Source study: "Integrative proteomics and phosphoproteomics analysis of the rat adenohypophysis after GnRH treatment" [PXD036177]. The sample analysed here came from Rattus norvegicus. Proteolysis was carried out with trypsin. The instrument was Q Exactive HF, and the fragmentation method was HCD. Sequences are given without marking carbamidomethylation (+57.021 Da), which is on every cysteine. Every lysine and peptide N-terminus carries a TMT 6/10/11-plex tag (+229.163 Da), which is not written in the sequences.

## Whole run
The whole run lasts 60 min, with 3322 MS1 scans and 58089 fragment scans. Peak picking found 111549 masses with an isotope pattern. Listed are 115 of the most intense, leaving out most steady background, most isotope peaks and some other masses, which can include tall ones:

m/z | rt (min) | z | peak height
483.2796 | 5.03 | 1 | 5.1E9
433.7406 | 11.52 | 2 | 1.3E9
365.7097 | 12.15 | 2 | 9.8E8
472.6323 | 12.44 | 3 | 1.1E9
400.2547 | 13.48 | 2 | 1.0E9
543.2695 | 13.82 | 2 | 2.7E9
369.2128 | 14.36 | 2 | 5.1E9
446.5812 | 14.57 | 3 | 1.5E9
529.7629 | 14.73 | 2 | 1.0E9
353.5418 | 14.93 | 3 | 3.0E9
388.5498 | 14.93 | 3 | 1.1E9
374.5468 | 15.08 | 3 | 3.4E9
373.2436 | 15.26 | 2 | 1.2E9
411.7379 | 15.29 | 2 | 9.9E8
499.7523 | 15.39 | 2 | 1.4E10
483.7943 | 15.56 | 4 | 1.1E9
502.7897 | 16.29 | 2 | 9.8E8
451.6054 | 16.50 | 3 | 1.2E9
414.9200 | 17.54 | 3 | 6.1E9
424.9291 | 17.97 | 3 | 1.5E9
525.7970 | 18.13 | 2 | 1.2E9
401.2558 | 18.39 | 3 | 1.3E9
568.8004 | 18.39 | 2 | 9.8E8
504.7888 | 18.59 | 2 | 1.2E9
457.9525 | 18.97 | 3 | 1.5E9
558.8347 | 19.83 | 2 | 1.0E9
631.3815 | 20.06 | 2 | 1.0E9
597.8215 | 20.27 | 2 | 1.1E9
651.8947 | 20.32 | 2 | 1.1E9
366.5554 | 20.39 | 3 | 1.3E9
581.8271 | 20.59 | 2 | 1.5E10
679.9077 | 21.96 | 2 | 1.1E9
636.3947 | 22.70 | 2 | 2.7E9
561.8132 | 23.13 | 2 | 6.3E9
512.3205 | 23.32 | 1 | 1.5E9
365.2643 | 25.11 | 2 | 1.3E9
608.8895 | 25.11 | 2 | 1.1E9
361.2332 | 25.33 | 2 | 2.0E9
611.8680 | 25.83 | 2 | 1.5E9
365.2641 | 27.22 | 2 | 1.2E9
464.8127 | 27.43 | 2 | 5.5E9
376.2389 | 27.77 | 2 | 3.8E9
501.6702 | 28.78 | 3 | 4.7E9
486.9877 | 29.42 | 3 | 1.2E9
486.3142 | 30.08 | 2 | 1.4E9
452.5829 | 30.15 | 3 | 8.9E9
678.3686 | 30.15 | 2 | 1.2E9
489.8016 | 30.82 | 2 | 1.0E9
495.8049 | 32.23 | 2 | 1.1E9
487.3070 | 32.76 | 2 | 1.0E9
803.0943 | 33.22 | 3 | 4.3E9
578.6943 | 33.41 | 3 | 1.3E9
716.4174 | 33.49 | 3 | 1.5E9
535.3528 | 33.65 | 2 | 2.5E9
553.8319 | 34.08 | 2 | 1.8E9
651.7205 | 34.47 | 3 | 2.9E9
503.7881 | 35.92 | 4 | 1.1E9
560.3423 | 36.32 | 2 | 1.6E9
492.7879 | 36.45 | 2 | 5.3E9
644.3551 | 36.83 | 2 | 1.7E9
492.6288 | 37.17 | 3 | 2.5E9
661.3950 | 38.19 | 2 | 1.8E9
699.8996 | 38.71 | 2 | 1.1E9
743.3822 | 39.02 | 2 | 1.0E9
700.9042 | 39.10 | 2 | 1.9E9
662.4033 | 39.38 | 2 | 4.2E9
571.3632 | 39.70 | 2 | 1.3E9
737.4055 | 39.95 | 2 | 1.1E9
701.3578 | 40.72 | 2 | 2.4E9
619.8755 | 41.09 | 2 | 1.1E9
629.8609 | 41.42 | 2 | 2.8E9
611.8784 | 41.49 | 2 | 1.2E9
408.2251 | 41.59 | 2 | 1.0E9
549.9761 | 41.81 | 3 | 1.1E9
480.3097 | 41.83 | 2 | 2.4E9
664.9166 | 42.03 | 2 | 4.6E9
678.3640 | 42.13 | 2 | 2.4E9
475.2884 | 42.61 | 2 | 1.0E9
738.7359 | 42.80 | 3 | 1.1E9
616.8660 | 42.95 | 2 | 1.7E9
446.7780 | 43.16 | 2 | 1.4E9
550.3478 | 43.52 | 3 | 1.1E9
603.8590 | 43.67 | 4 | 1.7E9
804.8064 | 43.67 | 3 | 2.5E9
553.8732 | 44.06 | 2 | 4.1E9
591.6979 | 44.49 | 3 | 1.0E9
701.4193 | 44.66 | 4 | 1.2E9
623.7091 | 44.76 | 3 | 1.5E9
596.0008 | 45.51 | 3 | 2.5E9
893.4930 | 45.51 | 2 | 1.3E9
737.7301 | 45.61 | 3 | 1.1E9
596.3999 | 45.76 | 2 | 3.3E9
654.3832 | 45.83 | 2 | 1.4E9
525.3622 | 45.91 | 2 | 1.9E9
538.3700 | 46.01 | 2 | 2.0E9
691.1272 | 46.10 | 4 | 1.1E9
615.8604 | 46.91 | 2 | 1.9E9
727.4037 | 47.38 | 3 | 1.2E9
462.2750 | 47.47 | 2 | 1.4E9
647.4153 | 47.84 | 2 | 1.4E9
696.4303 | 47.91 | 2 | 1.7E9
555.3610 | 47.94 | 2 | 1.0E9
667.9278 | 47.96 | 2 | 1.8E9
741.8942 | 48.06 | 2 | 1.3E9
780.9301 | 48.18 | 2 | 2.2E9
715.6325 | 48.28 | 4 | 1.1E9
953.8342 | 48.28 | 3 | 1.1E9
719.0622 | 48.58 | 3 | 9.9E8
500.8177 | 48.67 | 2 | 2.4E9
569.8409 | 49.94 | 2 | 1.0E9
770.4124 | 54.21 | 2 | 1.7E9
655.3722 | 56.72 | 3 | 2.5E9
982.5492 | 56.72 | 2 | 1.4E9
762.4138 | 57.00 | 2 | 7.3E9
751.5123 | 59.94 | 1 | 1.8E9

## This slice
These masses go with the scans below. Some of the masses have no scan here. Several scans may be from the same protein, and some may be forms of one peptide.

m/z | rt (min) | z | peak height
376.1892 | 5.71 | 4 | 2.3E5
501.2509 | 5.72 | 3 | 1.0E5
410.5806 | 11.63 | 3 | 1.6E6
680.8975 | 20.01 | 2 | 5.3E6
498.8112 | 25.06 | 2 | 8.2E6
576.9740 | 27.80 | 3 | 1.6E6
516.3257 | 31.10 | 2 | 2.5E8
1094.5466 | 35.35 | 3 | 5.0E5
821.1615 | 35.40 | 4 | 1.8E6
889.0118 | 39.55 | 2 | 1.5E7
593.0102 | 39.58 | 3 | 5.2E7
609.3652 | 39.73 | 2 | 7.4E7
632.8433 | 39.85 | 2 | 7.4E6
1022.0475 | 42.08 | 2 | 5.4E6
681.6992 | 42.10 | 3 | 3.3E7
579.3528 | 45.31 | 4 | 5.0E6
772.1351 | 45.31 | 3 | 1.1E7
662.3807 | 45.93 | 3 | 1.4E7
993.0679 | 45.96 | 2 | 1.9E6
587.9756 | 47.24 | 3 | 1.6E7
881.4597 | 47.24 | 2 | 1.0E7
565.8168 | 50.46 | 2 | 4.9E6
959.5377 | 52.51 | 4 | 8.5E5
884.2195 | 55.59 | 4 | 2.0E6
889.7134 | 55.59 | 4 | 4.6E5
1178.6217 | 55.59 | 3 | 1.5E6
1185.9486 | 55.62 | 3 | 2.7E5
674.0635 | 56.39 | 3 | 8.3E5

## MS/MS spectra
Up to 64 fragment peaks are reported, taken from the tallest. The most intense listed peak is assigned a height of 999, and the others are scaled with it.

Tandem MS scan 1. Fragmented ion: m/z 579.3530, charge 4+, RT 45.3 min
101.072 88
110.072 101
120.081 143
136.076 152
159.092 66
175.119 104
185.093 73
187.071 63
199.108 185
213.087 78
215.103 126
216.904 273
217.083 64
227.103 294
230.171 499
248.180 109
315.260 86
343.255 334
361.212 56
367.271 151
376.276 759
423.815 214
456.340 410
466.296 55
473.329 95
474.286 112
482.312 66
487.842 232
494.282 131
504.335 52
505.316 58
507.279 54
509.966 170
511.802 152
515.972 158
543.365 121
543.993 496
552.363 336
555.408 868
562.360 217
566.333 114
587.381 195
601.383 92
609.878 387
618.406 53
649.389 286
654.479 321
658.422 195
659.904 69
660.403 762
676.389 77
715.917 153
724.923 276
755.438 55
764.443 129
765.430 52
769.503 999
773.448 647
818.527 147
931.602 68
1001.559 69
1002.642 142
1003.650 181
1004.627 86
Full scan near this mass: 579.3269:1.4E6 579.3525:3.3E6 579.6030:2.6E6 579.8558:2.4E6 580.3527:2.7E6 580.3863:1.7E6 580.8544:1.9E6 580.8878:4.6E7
Annotated peaks: 101.072 = Q immonium, 185.093 = int. DP-CO, 199.108 = int. PE-CO, 213.087 = int. DP, 215.103 = int. VD, 217.083 = int. TD, 227.103 = int. PE, 230.171 = tag ion, 315.260 = a1+, 343.255 = b1+, 367.271 = y2++, 376.276 = y1+, 423.815 = y3++, 456.340 = b2+, 487.842 = y4++, 515.972 = y9+++, 552.363 = y5++, 555.408 = b3+, 609.878 = y6++, 654.479 = b4+, 660.403 = y7++, 715.917 = y8-H2O++, 724.923 = y8++, 764.443 = y9-H2O++, 769.503 = b5+, 773.448 = y9++
Peptide call: LLVVDPETDEQLKK [0.99]
From: Na(+)/H(+) exchange regulatory cofactor NHE-RF1 (Nherf1, Q9JJ19)

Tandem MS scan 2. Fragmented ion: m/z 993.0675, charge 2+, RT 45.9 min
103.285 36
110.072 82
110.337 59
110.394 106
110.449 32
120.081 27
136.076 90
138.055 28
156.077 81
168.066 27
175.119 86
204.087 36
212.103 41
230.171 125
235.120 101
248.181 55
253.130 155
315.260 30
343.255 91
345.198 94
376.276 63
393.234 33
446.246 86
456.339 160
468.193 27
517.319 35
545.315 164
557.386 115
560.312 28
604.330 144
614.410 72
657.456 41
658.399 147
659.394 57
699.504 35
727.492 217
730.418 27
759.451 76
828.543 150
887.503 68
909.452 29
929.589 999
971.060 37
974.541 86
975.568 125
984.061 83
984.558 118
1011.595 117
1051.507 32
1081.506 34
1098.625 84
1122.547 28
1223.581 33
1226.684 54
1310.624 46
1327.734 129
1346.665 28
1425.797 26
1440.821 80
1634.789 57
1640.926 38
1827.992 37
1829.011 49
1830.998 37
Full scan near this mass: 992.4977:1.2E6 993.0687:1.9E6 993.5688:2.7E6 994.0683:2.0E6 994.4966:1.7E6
Annotated peaks: 175.119 = y1+, 230.171 = tag ion, 345.198 = b1+, 446.246 = b2+, 517.319 = a3+, 545.315 = b3+, 560.312 = y5+, 658.399 = b4+, 659.394 = y6+, 730.418 = y7+, 759.451 = b5+, 887.503 = b6+, 974.541 = b7+, 984.061 = parent-H2O++, 984.558 = parent-NH3++, 1011.595 = y10+, 1098.625 = y11+, 1226.684 = y12+, 1327.734 = y13+, 1425.797 = b12+, 1440.821 = y14+, 1640.926 = y16+
Peptide call: DTVLTQSPALAVSLGQR [0.99]
From: Ig-like domain-containing protein (A0ABK0M2P2)

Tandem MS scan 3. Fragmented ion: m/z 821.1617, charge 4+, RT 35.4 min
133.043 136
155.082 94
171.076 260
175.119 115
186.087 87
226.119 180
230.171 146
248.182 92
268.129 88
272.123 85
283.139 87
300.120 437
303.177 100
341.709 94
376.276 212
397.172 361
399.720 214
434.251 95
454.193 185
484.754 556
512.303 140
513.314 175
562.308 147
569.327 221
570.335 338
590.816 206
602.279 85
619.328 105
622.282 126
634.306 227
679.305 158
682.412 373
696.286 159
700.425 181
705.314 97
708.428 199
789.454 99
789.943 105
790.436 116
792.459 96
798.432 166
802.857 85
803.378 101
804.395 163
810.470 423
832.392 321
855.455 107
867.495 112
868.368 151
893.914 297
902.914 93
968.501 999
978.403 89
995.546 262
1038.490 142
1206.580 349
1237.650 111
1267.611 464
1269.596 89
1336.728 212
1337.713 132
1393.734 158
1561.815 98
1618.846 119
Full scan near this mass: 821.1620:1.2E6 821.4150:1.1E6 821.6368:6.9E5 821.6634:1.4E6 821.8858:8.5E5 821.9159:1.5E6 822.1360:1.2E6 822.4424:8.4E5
Annotated peaks: 155.082 = int. GP, 171.076 = int. P(ox)G, 175.119 = y1+, 186.087 = int. QG, 226.119 = int. PQ, 230.171 = tag ion, 268.129 = int. GPP(ox), 283.139 = int. PQG, 300.120 = int. P(ox)GE, 303.177 = y3+, 397.172 = int. PP(ox)GE, 399.720 = y8++, 484.754 = y10++, 512.303 = b3+, 513.314 = y5+, 569.327 = b4+, 570.335 = y6+, 634.306 = y13++, 682.412 = b5+, 792.459 = b6-H2O+, 798.432 = y8+, 810.470 = b6+, 832.392 = y17++, 855.455 = y9+, 867.495 = b7+, 968.501 = y10+, 995.546 = b8+, 1237.650 = b11+, 1267.611 = y13+, 1336.728 = b12+, 1393.734 = b13+, 1561.815 = b15+, 1618.846 = b16+
Peptide call: GPQGLQGQQGGVGPAGPP(ox)GEP(ox)GEP(ox)GPMGPIGAR [0.65]
From: Collagen type V alpha 2 chain (Col5a2, A0ABK0LY08), if the peptide is right

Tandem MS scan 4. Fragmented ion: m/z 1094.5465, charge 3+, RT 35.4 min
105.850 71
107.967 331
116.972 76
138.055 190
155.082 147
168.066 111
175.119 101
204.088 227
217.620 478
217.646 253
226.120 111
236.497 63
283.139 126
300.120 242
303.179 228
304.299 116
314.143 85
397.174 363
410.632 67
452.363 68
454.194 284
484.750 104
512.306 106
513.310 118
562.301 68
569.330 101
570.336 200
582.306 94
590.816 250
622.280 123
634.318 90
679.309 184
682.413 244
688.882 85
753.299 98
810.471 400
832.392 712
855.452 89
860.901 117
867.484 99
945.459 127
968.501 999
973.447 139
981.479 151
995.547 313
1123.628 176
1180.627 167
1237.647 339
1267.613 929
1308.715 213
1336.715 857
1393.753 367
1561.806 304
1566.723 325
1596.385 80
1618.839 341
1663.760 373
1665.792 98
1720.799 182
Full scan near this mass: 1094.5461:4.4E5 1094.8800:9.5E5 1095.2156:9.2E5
Annotated peaks: 155.082 = int. GP, 175.119 = y1+, 226.120 = int. PQ, 283.139 = int. PQG, 300.120 = int. P(ox)GE, 303.179 = y3+, 397.174 = int. PP(ox)GE, 484.750 = y10++, 512.306 = b3+, 513.310 = y5+, 569.330 = b4+, 570.336 = y6+, 634.318 = y13++, 682.413 = b5+, 810.471 = b6+, 832.392 = y17++, 855.452 = y9+, 860.901 = y18++, 867.484 = b7+, 968.501 = y10+, 973.447 = y21++, 995.547 = b8+, 1123.628 = b9+, 1180.627 = b10+, 1237.647 = b11+, 1267.613 = y13+, 1308.715 = a12+, 1336.715 = b12+, 1393.753 = b13+, 1561.806 = b15+, 1566.723 = y16+, 1618.839 = b16+, 1663.760 = y17+, 1720.799 = y18+
Peptide call: GPQGLQGQQGGVGPAGPP(ox)GEP(ox)GEP(ox)GPMGPIGAR [0.70]
From: Collagen type V alpha 2 chain (Col5a2, A0ABK0LY08), if the peptide is right

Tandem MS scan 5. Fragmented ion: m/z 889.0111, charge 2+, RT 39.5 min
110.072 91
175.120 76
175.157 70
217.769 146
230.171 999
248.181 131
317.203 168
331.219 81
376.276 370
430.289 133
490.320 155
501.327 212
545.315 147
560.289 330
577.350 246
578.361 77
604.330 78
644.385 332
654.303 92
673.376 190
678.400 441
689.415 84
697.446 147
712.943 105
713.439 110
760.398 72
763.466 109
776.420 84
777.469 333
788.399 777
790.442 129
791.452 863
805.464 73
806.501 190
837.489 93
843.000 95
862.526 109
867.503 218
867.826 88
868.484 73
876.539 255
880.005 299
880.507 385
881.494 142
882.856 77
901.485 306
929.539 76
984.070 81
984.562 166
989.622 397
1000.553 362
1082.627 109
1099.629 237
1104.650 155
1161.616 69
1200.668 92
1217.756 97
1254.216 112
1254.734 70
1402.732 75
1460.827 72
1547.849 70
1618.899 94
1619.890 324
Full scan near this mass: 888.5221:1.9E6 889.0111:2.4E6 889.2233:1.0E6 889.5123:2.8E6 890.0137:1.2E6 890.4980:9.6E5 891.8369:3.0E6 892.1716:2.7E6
Annotated peaks: 230.171 = tag ion, 317.203 = b1+, 376.276 = y1+, 490.320 = y2+, 560.289 = b4+, 577.350 = y3+, 673.376 = b5+, 678.400 = y4+, 777.469 = y5+, 788.399 = b6+, 876.539 = y6+, 880.005 = parent-H2O++, 880.507 = parent-H2O++ isotope, 901.485 = b7+, 989.622 = y7+, 1000.553 = b8+, 1099.629 = b9+, 1104.650 = y8+, 1200.668 = b10+, 1460.827 = y12+
Peptide call: SGGELDIVVTSNK [0.99]
From: Protein PRRC1 (Prrc1, Q3T1I4)

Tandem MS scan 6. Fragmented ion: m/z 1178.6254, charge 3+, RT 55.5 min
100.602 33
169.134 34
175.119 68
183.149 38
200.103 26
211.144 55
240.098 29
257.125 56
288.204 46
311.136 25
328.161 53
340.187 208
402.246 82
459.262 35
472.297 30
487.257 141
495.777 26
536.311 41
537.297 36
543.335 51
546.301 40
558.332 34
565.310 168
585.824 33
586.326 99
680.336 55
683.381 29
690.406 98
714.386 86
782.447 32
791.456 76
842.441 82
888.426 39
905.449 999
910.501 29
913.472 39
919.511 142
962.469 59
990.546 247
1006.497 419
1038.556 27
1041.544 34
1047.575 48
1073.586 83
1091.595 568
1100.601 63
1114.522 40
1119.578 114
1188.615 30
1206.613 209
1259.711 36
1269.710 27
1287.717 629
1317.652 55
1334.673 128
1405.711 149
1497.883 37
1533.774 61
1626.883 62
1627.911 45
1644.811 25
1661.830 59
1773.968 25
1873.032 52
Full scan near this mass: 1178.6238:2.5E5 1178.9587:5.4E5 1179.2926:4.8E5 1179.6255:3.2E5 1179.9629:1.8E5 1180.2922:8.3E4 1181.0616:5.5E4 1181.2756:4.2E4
Annotated peaks: 175.119 = y1+, 183.149 = int. PL-CO, 200.103 = int. QA, 211.144 = int. PL, 257.125 = int. QQ, 288.204 = y2+, 328.161 = int. QQA, 340.187 = int. PLE, 402.246 = y3+, 472.297 = b2+, 487.257 = int. PLEF, 536.311 = int. PVPLE, 543.335 = b3+, 565.310 = y4+, 586.326 = int. PLEFV, 680.336 = y5+, 683.381 = int. PVPLEF, 690.406 = b4+, 714.386 = int. PLEFVQ, 791.456 = b5+, 888.426 = y7-NH3+, 905.449 = y7+, 919.511 = b6+, 990.546 = b7+, 1006.497 = y8+, 1073.586 = b8-H2O+, 1091.595 = b8+, 1119.578 = y9+, 1206.613 = y10+, 1269.710 = b10-H2O+, 1287.717 = b10+, 1317.652 = y11-NH3+, 1334.673 = y11+, 1405.711 = y12+, 1533.774 = y13+, 1626.883 = b13+, 1644.811 = y14-NH3+, 1661.830 = y14+, 1773.968 = b14+, 1873.032 = b15+
Peptide call: LEAFTQATPVPLEFVQQAQSLTPQDYNLR [0.99]
From: Protein PRRC1 (Prrc1, Q3T1I4)

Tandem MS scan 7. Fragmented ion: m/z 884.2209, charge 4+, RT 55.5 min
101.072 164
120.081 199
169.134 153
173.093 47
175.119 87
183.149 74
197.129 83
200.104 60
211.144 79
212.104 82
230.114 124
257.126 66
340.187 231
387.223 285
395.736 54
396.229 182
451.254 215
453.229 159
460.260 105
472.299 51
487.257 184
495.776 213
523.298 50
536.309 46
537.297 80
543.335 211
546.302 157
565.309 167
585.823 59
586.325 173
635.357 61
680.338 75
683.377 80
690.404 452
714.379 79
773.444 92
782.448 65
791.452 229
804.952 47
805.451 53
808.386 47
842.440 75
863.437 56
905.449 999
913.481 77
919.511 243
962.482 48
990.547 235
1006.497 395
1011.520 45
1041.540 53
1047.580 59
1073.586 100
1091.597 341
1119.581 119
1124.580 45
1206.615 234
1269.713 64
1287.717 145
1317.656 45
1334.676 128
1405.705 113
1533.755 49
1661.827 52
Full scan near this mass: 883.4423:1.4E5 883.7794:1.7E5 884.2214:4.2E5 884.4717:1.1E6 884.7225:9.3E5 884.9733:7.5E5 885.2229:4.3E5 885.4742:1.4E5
The same neutral mass as scan 6, in a different charge state and at about the same time. The peaks in common include that scan's y7+, y8+, y9+, y10+, y11+, y12+, y13+ and y14+.
Annotated peaks: 101.072 = Q immonium, 120.081 = F immonium, 169.134 = int. PV-CO, 173.093 = int. AT, 175.119 = y1+, 183.149 = int. PL-CO, 197.129 = int. PV, 200.104 = int. QA, 211.144 = int. PL, 212.104 = int. TQ-H2O, 230.114 = int. TQ, 257.126 = int. QQ, 340.187 = int. PLE, 453.229 = y7++, 472.299 = b2+, 487.257 = int. PLEF, 536.309 = int. PVPLE, 543.335 = b3+, 565.309 = y4+, 586.325 = int. PLEFV, 680.338 = y5+, 683.377 = int. PVPLEF, 690.404 = b4+, 714.379 = int. PLEFVQ, 773.444 = b5-H2O+, 791.452 = b5+, 905.449 = y7+, 919.511 = b6+, 990.547 = b7+, 1006.497 = y8+, 1073.586 = b8-H2O+, 1091.597 = b8+, 1119.581 = y9+, 1206.615 = y10+, 1269.713 = b10-H2O+, 1287.717 = b10+, 1317.656 = y11-NH3+, 1334.676 = y11+, 1405.705 = y12+, 1533.755 = y13+, 1661.827 = y14+
Peptide call: LEAFTQATPVPLEFVQQAQSLTPQDYNLR [0.99]
From: Protein PRRC1 (Prrc1, Q3T1I4)

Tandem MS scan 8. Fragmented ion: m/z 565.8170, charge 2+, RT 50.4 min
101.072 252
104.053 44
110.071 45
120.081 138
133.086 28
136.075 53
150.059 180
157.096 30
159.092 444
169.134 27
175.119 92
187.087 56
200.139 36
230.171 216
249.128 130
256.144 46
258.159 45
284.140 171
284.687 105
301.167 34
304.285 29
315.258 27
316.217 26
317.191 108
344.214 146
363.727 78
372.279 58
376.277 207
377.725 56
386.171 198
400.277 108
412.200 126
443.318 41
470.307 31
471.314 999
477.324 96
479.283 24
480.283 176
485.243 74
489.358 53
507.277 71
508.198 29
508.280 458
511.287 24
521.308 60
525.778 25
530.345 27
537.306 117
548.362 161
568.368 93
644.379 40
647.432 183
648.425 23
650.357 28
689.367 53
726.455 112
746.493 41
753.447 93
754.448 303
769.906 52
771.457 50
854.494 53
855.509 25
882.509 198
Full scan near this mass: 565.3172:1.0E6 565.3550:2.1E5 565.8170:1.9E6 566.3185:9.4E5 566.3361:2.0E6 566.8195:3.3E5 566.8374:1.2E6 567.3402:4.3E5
Annotated peaks: 101.072 = Q immonium, 104.053 = M immonium, 150.059 = y1+, 159.092 = W immonium, 230.171 = tag ion, 249.128 = y2+, 372.279 = a2+, 400.277 = b2+, 412.200 = int. PWQ, 443.318 = a3+, 471.314 = b3+, 568.368 = b4+, 726.455 = a5+, 754.448 = b5+, 882.509 = b6+
Peptide call: GIAPWQVM [0.99]
From: Prothrombin (F2, P18292)

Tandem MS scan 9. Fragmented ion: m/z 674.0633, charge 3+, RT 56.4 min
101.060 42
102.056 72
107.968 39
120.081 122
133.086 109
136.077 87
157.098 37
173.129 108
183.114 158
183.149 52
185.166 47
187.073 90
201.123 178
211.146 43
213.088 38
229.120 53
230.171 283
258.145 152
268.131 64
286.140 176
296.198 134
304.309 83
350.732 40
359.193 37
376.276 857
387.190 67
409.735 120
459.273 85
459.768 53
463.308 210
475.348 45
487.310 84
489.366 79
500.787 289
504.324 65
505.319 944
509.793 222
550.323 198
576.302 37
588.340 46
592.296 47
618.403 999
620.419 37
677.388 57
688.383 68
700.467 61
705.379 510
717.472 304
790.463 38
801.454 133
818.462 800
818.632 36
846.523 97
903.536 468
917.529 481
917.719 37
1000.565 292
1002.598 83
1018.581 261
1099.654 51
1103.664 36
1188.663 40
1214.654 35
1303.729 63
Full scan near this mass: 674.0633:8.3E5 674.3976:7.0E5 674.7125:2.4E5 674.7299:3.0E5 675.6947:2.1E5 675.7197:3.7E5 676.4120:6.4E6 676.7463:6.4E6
Annotated peaks: 102.056 = E immonium, 157.098 = int. VG, 173.129 = int. VT-CO, 183.114 = int. VT-H2O, 187.073 = int. GE, 201.123 = int. VT, 229.120 = int. EV, 230.171 = tag ion, 258.145 = int. SGL, 268.131 = int. VGE-H2O, 286.140 = int. VGE, 376.276 = y1+, 387.190 = int. TVGE, 487.310 = y2-H2O+, 505.319 = y2+, 592.296 = b3+, 618.403 = y3+, 677.388 = a4+, 705.379 = b4+, 717.472 = y4+, 790.463 = a5+, 818.462 = b5+, 846.523 = y5+, 903.536 = y6+, 917.529 = b6+, 1000.565 = b7-H2O+, 1002.598 = y7+, 1018.581 = b7+, 1103.664 = y8+
Peptide call: W(diox)SGLLVTVGEVLEK [0.85]
From: Protein PRRC1 (Prrc1, Q3T1I4)

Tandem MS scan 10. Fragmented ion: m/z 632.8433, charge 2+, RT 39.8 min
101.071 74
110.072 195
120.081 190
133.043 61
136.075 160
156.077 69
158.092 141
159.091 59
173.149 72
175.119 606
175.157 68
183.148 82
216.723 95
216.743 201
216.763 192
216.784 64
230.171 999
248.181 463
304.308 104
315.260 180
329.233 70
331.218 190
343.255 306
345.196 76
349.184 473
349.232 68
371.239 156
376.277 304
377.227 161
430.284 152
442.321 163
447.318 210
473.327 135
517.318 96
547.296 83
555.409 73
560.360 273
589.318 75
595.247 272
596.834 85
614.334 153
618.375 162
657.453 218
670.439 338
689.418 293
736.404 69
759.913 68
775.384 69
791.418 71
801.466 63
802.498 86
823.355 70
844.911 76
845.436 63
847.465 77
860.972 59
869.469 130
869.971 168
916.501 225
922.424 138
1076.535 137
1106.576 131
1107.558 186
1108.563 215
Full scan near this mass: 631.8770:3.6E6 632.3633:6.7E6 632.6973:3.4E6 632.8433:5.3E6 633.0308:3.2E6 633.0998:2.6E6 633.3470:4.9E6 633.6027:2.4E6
Annotated peaks: 158.092 = y1-NH3+, 175.119 = y1+, 230.171 = tag ion, 315.260 = a1+, 343.255 = b1+, 349.184 = y3+, 442.321 = b2+, 555.409 = b3+, 595.247 = y5+, 670.439 = b4+, 801.466 = b5+, 823.355 = y7+, 916.501 = b6+, 922.424 = y8+
Peptide call: LVLDMDSSR [0.99]
From: Rho GTPase-activating protein 44 (Arhgap44, F1LQX4)

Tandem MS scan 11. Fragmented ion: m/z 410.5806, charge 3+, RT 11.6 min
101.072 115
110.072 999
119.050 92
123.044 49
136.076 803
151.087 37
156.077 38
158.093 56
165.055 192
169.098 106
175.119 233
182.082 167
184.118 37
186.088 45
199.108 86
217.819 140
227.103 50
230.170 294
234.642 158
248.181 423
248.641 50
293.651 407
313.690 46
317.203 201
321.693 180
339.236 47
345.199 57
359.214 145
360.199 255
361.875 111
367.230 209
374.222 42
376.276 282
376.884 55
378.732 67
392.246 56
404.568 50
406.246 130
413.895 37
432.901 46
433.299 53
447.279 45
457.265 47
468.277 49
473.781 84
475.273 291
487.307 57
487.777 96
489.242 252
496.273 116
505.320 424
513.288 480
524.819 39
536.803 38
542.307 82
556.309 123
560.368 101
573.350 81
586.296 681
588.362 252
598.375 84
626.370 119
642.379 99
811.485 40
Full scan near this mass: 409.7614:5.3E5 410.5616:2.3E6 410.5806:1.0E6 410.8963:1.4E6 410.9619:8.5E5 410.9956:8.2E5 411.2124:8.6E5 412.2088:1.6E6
Annotated peaks: 110.072 = H immonium, 230.170 = tag ion, 317.203 = b1+, 321.693 = y3++, 374.222 = b2+, 376.276 = y1+, 447.279 = a3+, 457.265 = y6++, 475.273 = b3+, 487.307 = y2-H2O+, 505.320 = y2+, 588.362 = b4+, 642.379 = y3+
Peptide call: SGTIHEK [0.99]
From: Protein PRRC1 (Prrc1, Q3T1I4)

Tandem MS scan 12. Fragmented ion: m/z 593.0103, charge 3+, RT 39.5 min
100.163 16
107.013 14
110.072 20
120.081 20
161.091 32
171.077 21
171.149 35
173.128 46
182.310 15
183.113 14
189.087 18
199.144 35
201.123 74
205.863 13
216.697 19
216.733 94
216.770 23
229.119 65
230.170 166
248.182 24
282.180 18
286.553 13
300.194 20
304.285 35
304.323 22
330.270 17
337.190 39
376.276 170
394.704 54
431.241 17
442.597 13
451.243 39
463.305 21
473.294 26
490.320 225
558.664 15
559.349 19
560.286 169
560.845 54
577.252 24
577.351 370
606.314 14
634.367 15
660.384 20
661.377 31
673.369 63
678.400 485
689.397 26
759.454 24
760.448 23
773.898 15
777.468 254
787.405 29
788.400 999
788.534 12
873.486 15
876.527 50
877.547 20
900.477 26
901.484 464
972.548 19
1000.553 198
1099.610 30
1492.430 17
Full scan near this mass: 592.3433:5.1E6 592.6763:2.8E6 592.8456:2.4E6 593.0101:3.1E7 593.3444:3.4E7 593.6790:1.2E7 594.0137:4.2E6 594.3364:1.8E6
The same neutral mass as scan 5, in a different charge state and at about the same time. The peaks in common include scan 5's b6+, b7+, b8+, y1+, y2+, y3+, y4+ and y5+.
Annotated peaks: 161.091 = int. TS-CO, 171.077 = int. TS-H2O, 171.149 = int. VV-CO, 173.128 = int. VT-CO, 183.113 = int. VT-H2O, 189.087 = int. TS, 199.144 = int. VV, 201.123 = int. VT, 229.119 = int. LD, 230.170 = tag ion, 282.180 = int. VVT-H2O, 300.194 = int. VVT, 376.276 = y1+, 431.241 = b3+, 473.294 = y2-NH3+, 490.320 = y2+, 560.286 = b4+, 577.351 = y3+, 660.384 = y4-H2O+, 661.377 = y4-NH3+, 673.369 = b5+, 678.400 = y4+, 759.454 = y5-H2O+, 760.448 = y5-NH3+, 777.468 = y5+, 788.400 = b6+, 873.486 = a7+, 901.484 = b7+, 1000.553 = b8+
Peptide call: SGGELDIVVTSNK [0.99]
From: Protein PRRC1 (Prrc1, Q3T1I4)

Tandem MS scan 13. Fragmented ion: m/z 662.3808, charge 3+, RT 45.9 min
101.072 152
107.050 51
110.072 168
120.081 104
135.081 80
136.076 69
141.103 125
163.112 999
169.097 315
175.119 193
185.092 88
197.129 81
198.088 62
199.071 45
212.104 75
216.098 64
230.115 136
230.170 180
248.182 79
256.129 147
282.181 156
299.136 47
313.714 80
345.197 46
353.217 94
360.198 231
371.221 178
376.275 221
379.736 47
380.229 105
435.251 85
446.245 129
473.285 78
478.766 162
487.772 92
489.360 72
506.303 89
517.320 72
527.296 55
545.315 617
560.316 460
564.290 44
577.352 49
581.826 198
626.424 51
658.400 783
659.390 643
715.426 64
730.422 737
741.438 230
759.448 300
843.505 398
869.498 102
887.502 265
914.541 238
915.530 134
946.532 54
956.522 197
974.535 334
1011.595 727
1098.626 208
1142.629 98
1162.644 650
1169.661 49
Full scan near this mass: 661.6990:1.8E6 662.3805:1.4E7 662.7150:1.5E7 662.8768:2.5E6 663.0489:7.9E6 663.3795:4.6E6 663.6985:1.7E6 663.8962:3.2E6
The same neutral mass as scan 2, in a different charge state and at about the same time. Shared peaks include that scan's b6+, b7+, y1+, y5+, y6+, y7+, y10+ and y11+.
Annotated peaks: 101.072 = Q immonium, 141.103 = int. PA-CO, 169.097 = int. PA, 175.119 = y1+, 185.092 = int. SP, 198.088 = int. QS-H2O, 212.104 = int. TQ-H2O, 216.098 = int. QS, 230.115 = int. TQ, 230.170 = tag ion, 256.129 = int. SPA, 282.181 = int. PAL, 345.197 = b1+, 353.217 = int. PALA, 360.198 = y3+, 446.245 = b2+, 473.285 = y4+, 506.303 = y10++, 517.320 = a3+, 545.315 = b3+, 560.316 = y5+, 658.400 = b4+, 659.390 = y6+, 730.422 = y7+, 741.438 = b5-H2O+, 759.448 = b5+, 843.505 = y8+, 869.498 = b6-H2O+, 887.502 = b6+, 914.541 = y9+, 956.522 = b7-H2O+, 974.535 = b7+, 1011.595 = y10+, 1098.626 = y11+, 1142.629 = b9+
Peptide call: DTVLTQSPALAVSLGQR [0.99]
From: Ig-like domain-containing protein (A0ABK0M2P2)

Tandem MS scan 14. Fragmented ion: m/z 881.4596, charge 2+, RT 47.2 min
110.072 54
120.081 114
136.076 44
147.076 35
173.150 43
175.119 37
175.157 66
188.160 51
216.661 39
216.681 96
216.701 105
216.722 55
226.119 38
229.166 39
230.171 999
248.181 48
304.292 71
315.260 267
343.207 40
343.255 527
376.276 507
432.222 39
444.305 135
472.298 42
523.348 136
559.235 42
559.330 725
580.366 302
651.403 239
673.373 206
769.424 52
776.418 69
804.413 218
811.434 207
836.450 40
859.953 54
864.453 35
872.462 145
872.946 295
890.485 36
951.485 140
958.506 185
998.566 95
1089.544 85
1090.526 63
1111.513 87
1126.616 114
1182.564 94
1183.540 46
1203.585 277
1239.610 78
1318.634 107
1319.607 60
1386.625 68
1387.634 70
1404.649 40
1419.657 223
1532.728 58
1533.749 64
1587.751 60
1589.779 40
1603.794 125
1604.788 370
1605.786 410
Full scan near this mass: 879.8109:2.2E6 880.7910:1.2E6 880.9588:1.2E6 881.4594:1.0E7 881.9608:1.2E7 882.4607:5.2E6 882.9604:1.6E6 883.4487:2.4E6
Annotated peaks: 120.081 = F immonium, 230.171 = tag ion, 315.260 = a1+, 343.255 = b1+, 376.276 = y1+, 444.305 = b2+, 523.348 = y2+, 559.330 = b3+, 580.366 = y3+, 651.403 = y4+, 673.373 = b4+, 776.418 = a5+, 804.413 = b5+, 811.434 = y5+, 872.462 = parent-H2O++, 872.946 = parent-NH3++, 951.485 = b6+, 958.506 = y6+, 1089.544 = y7+, 1111.513 = b7+, 1203.585 = y8+, 1419.657 = y10+
Peptide call: ITDNMFCAGFK [0.99]
From: Prothrombin (F2, P18292)

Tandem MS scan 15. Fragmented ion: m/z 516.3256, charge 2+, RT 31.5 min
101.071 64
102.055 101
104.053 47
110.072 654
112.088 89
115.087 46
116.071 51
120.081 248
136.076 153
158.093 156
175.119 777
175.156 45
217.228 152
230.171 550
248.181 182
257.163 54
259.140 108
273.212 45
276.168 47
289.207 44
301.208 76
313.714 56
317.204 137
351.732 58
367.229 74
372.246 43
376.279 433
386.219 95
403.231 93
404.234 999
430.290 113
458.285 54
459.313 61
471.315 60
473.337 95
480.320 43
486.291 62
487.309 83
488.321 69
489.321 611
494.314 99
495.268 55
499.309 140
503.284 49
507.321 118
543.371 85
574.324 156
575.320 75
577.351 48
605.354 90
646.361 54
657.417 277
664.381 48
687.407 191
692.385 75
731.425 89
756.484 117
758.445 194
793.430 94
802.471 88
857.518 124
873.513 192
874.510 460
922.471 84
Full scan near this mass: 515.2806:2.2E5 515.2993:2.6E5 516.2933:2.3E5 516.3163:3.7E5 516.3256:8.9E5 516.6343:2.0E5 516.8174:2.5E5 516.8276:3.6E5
Annotated peaks: 112.088 = R-NH3 immonium, 158.093 = y1-NH3+, 175.119 = y1+, 230.171 = tag ion, 259.140 = y2-NH3+, 276.168 = y2+, 289.207 = a1+, 317.204 = b1+, 430.290 = b2+, 507.321 = parent-H2O++, 543.371 = b3+, 657.417 = b4+, 756.484 = b5+
Peptide call: SLLNVTR [0.99]
From: Protein PRRC1 (Prrc1, Q3T1I4)

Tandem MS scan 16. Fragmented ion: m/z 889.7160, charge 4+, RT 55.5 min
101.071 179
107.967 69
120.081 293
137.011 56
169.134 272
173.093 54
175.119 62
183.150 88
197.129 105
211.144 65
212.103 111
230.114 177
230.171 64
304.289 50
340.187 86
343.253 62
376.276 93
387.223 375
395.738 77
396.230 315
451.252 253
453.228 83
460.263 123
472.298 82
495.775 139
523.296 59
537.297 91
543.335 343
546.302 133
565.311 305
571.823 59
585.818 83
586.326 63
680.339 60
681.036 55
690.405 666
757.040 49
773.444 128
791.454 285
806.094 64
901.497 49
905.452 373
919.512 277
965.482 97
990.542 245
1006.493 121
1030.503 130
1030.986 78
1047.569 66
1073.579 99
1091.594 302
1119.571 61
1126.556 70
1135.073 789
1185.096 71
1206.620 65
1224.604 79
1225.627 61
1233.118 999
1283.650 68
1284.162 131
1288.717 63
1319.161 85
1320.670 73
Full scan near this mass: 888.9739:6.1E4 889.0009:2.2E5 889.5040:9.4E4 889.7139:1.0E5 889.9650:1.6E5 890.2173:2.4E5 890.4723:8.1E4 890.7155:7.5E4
Relative to scan 7, this peptide measures about 21.98 Da heavier. Shared peaks include that scan's y1+, y4+, y5+, y7+, y7++, y8+, y9+ and y10+.
Annotated peaks: 101.071 = Q immonium, 120.081 = F immonium, 169.134 = int. PV-CO, 173.093 = int. AT, 175.119 = y1+, 183.150 = int. PL-CO, 197.129 = int. PV, 211.144 = int. PL, 212.103 = int. TQ-H2O, 230.114 = int. TQ, 230.171 = tag ion, 343.253 = b1+, 453.228 = y7++, 472.298 = b2+, 543.335 = b3+, 565.311 = y4+, 680.339 = y5+, 690.405 = b4+, 773.444 = b5-H2O+, 791.454 = b5+, 901.497 = b6-H2O+, 905.452 = y7+, 919.512 = b6+, 990.542 = b7+, 1006.493 = y8+, 1073.579 = b8-H2O+, 1091.594 = b8+, 1119.571 = y9+, 1126.556 = y19-NH3++, 1135.073 = y19++, 1206.620 = y10+, 1224.604 = y21-NH3++, 1233.118 = y21++, 1283.650 = y22++, 1284.162 = y22++ isotope, 1319.161 = y23++
Peptide call: LEAFTQATPVPLEFVQQAQSLTPQDYNLR with a sodium ion in place of a proton (+21.982 Da) (unlocalised) [0.90]
From: Protein PRRC1 (Prrc1, Q3T1I4)

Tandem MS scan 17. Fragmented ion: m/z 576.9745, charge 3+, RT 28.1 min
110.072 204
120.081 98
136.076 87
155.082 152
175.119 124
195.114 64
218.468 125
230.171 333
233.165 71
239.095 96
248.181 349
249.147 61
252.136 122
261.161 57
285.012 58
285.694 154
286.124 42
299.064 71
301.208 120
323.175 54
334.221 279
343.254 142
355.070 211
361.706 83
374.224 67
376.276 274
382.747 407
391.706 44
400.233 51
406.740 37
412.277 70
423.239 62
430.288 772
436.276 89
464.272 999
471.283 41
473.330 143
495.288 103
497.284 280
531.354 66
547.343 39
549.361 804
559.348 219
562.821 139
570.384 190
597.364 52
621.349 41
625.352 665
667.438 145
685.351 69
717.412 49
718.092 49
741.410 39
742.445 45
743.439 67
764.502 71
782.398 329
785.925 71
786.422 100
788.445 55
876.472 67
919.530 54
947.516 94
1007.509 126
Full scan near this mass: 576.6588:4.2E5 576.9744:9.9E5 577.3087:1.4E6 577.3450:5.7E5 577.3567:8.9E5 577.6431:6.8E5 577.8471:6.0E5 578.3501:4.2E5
Annotated peaks: 230.171 = tag ion, 249.147 = y5++, 374.224 = b2+, 391.706 = y8++, 400.233 = y4+, 471.283 = b3+, 497.284 = y5+, 625.352 = b5+, 685.351 = y7+, 782.398 = y8+, 876.472 = b8+, 947.516 = b9+, 1007.509 = y11+
Peptide call: SGPPGPPGAPGMPPGGR(me) [0.25]
From: Far upstream element-binding protein 2 (Khsrp, Q99PF5), if the peptide is right

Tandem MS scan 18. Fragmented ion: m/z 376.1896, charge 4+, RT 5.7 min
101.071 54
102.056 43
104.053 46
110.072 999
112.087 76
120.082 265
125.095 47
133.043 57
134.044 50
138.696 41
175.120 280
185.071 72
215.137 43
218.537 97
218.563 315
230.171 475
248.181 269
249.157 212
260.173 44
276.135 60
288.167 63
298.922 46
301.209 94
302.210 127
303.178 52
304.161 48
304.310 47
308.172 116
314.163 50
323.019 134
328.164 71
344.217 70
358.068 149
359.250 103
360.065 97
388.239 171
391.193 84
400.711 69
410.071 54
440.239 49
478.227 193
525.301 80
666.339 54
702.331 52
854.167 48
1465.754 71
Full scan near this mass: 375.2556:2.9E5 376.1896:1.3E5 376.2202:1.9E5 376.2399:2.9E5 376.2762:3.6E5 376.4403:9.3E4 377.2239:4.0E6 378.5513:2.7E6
Annotated peaks: 101.071 = Q immonium, 102.056 = E immonium, 110.072 = H immonium, 112.087 = R-NH3 immonium, 120.082 = F immonium, 175.120 = y1+, 230.171 = tag ion, 301.209 = b1+, 304.161 = y2+, 388.239 = b2+, 391.193 = y3+, 400.711 = b5++, 478.227 = y4+, 525.301 = b3+
Peptide call: ASHFQSHSSER [0.99]
From: Filaggrin-2 (FLG2, Q5D862, Homo sapiens), a common contaminant

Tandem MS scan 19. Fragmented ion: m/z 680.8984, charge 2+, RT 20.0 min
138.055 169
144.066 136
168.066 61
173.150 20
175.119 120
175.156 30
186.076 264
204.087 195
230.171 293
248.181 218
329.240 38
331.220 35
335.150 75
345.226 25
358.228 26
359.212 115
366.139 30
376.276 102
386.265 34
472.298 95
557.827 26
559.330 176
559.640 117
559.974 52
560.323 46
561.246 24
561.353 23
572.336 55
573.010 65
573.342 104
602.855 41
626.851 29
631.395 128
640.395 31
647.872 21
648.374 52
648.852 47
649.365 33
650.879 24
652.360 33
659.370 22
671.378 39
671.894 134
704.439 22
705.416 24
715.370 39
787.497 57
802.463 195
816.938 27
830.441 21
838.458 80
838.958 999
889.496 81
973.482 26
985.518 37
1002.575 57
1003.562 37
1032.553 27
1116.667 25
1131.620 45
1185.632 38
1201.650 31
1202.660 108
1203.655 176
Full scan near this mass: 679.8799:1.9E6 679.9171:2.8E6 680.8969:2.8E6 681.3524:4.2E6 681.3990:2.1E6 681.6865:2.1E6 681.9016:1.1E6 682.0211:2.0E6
Annotated peaks: 230.171 = tag ion, 331.220 = a1+, 359.212 = b1+, 376.276 = y1+, 472.298 = b2+, 559.330 = b3+, 561.353 = y3+, 671.894 = parent-H2O++, 705.416 = y5+, 802.463 = y6+, 889.496 = y7+, 985.518 = b8+, 1002.575 = y8+
Peptide call: ELSPGSGQK [0.99]
From: Rho GTPase-activating protein 44 (Arhgap44, F1LQX4)

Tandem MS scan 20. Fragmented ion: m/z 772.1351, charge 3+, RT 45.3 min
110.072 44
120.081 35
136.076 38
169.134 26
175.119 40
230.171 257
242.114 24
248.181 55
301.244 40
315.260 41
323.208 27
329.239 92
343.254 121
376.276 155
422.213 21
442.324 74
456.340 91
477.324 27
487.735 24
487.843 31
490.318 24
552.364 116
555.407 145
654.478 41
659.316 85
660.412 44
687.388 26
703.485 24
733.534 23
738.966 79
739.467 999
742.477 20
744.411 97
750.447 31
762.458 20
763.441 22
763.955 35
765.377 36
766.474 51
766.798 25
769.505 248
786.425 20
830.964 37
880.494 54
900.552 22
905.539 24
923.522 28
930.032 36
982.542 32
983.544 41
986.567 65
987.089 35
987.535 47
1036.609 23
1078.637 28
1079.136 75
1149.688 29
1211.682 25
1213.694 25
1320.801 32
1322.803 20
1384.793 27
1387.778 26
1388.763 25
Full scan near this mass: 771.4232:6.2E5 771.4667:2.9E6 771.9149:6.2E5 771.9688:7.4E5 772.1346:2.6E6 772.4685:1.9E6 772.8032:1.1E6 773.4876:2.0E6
Same neutral mass as scan 1, in a different charge state and at about the same time. Recurring here: that scan's b1+, b2+, b3+, b4+, b5+, y1+, y4++ and y5++.
Annotated peaks: 230.171 = tag ion, 315.260 = a1+, 343.254 = b1+, 376.276 = y1+, 456.340 = b2+, 487.843 = y4++, 552.364 = y5++, 555.407 = b3+, 654.478 = b4+, 733.534 = y2+, 769.505 = b5+, 830.964 = y10++, 880.494 = y11++, 930.032 = y12++, 986.567 = y13++, 1078.637 = b8-H2O+, 1211.682 = b9+
Peptide call: LLVVDPETDEQLKK [0.99]
From: Na(+)/H(+) exchange regulatory cofactor NHE-RF1 (Nherf1, Q9JJ19)

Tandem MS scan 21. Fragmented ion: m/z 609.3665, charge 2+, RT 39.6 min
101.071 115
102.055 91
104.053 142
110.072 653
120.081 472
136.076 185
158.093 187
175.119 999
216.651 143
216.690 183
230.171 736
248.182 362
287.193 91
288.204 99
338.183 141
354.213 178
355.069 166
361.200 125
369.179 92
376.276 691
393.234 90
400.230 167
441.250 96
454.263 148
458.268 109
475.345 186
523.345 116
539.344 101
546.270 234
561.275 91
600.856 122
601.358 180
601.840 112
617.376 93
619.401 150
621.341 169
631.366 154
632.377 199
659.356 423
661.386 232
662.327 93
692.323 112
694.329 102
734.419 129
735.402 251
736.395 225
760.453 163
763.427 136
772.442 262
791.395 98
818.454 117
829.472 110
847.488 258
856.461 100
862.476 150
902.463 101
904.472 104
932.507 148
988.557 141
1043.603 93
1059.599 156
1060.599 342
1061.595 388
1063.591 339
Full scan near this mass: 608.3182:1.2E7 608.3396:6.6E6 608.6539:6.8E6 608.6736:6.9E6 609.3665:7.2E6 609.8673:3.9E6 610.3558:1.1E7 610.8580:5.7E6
Annotated peaks: 120.081 = F immonium, 158.093 = y1-NH3+, 175.119 = y1+, 230.171 = tag ion, 287.193 = b1+, 354.213 = y3-NH3+, 441.250 = y4-NH3+, 458.268 = y4+, 600.856 = parent-NH3++, 601.358 = parent-NH3++ isotope, 661.386 = b4+, 760.453 = b5+, 818.454 = y7+, 829.472 = b6-H2O+, 847.488 = b6+, 1043.603 = b8+
Peptide call: GINFVSPVR [0.99]
From: Dipeptidyl peptidase 1 (Ctsc, P80067)

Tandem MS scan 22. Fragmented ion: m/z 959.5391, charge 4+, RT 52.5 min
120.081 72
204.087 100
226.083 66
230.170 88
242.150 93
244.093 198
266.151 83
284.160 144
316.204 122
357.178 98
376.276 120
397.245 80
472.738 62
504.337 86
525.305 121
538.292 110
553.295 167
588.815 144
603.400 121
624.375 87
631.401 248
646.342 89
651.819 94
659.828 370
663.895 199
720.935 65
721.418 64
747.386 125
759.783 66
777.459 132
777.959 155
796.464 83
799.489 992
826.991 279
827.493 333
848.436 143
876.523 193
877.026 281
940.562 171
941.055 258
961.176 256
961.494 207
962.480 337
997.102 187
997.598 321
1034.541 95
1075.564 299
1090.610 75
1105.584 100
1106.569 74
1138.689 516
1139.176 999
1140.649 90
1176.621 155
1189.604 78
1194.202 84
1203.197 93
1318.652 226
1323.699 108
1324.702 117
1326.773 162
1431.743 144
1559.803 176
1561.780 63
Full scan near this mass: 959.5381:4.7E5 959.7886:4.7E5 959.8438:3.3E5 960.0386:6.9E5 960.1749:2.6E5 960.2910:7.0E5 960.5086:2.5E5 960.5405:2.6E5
Annotated peaks: 230.170 = tag ion, 266.151 = int. PSV-H2O, 284.160 = int. PSV, 357.178 = int. INE, 376.276 = y1+, 397.245 = int. PSVL, 525.305 = int. PSVLQ, 624.375 = int. PSVLQV, 646.342 = b3+, 663.895 = y9++, 747.386 = b4+, 777.459 = y11++, 777.959 = y11++ isotope, 826.991 = y12++, 827.493 = y12++ isotope, 848.436 = b5+, 876.523 = y13++, 877.026 = y13++ isotope, 940.562 = y14++, 962.480 = b6+, 997.102 = y15++, 997.598 = y15++ isotope, 1075.564 = b7+, 1138.689 = y18++, 1189.604 = b8+, 1194.202 = y19-NH3++, 1318.652 = b9+, 1326.773 = y9+, 1431.743 = b10+, 1559.803 = b11+
Peptide call: ETWTTNINEIQPSVLQVVNLPIVERPVCK [0.99]
From: Prothrombin (F2, P18292)

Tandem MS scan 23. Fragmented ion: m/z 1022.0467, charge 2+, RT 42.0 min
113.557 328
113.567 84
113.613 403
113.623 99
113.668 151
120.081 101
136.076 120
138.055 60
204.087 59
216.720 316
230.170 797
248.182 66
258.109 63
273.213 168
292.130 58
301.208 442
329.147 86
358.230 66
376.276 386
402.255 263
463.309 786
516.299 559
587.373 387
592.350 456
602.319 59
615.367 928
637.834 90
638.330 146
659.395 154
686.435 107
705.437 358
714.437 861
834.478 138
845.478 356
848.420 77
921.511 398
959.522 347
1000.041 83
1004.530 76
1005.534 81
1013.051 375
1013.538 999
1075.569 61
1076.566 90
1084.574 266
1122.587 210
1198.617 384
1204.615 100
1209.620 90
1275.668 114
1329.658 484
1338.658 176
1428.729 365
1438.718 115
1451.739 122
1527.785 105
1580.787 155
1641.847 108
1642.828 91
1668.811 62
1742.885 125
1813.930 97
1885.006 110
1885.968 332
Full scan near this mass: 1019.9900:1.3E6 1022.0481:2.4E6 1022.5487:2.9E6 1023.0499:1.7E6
Annotated peaks: 136.076 = Y immonium, 230.170 = tag ion, 273.213 = a1+, 301.208 = b1+, 376.276 = y1+, 402.255 = b2+, 463.309 = y2+, 516.299 = b3+, 587.373 = a4+, 592.350 = y3+, 615.367 = b4+, 705.437 = y4+, 714.437 = b5+, 834.478 = y5+, 845.478 = b6+, 921.511 = y6+, 959.522 = b7+, 1013.051 = parent-H2O++, 1013.538 = parent-NH3++, 1084.574 = y7+, 1122.587 = b8+, 1198.617 = y8+, 1209.620 = b9+, 1329.658 = y9+, 1338.658 = b10+, 1428.729 = y10+, 1451.739 = b11+, 1527.785 = y11+, 1580.787 = b12+, 1641.847 = y12+, 1742.885 = y13+
Peptide call: ATNVVMNYSEIESK [0.99]
From: Clathrin interactor 1 (Clint1, A0A0G2JW94)

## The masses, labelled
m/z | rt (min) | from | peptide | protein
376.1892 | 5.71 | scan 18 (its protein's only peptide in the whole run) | ASHFQSHSSER | FLG2 of Homo sapiens, a contaminant (rests on one peptide)
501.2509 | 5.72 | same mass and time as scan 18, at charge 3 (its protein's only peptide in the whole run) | ASHFQSHSSER | FLG2 of Homo sapiens, a contaminant (rests on one peptide)
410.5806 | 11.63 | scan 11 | SGTIHEK | Prrc1
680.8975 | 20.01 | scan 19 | ELSPGSGQK | Arhgap44
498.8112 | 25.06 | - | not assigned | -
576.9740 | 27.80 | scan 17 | SGPPGPPGAPGMPPGGR(me) (only a guess) | Khsrp, if the peptide is right
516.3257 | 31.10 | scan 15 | SLLNVTR | Prrc1
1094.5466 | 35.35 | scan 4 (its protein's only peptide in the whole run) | GPQGLQGQQGGVGPAGPP(ox)GEP(ox)GEP(ox)GPMGPIGAR (uncertain) | Col5a2, if the peptide is right (rests on one peptide)
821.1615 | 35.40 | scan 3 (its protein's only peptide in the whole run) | GPQGLQGQQGGVGPAGPP(ox)GEP(ox)GEP(ox)GPMGPIGAR (uncertain) | Col5a2, if the peptide is right (rests on one peptide)
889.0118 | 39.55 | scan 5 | SGGELDIVVTSNK | Prrc1
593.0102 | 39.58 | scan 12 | SGGELDIVVTSNK | Prrc1
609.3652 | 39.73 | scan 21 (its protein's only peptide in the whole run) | GINFVSPVR | Ctsc (rests on one peptide)
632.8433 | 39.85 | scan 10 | LVLDMDSSR | Arhgap44
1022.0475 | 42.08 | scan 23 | ATNVVMNYSEIESK | Clint1
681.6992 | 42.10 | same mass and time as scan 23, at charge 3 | ATNVVMNYSEIESK | Clint1
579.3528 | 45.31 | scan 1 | LLVVDPETDEQLKK | Nherf1
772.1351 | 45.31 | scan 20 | LLVVDPETDEQLKK | Nherf1
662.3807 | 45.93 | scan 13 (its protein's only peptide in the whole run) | DTVLTQSPALAVSLGQR | Ig-like domain-containing protein (A0ABK0M2P2) (rests on one peptide)
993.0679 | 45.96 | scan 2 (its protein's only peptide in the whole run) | DTVLTQSPALAVSLGQR | Ig-like domain-containing protein (A0ABK0M2P2) (rests on one peptide)
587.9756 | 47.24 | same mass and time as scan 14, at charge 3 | ITDNMFCAGFK | F2
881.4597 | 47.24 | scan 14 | ITDNMFCAGFK | F2
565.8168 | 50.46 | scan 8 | GIAPWQVM | F2
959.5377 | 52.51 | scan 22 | ETWTTNINEIQPSVLQVVNLPIVERPVCK | F2
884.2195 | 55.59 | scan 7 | LEAFTQATPVPLEFVQQAQSLTPQDYNLR | Prrc1
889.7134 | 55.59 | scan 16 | LEAFTQATPVPLEFVQQAQSLTPQDYNLR plus a sodium ion in place of a proton (+21.982 Da), site not determined | Prrc1
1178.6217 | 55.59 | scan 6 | LEAFTQATPVPLEFVQQAQSLTPQDYNLR | Prrc1
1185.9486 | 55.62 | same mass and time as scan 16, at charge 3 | LEAFTQATPVPLEFVQQAQSLTPQDYNLR plus a sodium ion in place of a proton (+21.982 Da), site not determined | Prrc1
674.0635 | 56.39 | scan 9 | W(diox)SGLLVTVGEVLEK | Prrc1

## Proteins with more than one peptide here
- Scans 5, 6, 7, 9, 11, 12, 15 and 16: 5 peptides of Protein PRRC1 (Prrc1, Q3T1I4). These scans cover residues 252-264, 317-323 and 358-407 of its 443 residues.
- Scans 8, 14 and 22: 3 peptides of Prothrombin (F2, P18292). These scans cover residues 369-376, 505-533 and 540-550 of its 617 residues.
- Scans 10 and 19: 2 peptides of Rho GTPase-activating protein 44 (Arhgap44, F1LQX4). These scans cover residues 145-153 and 596-604 of its 814 residues.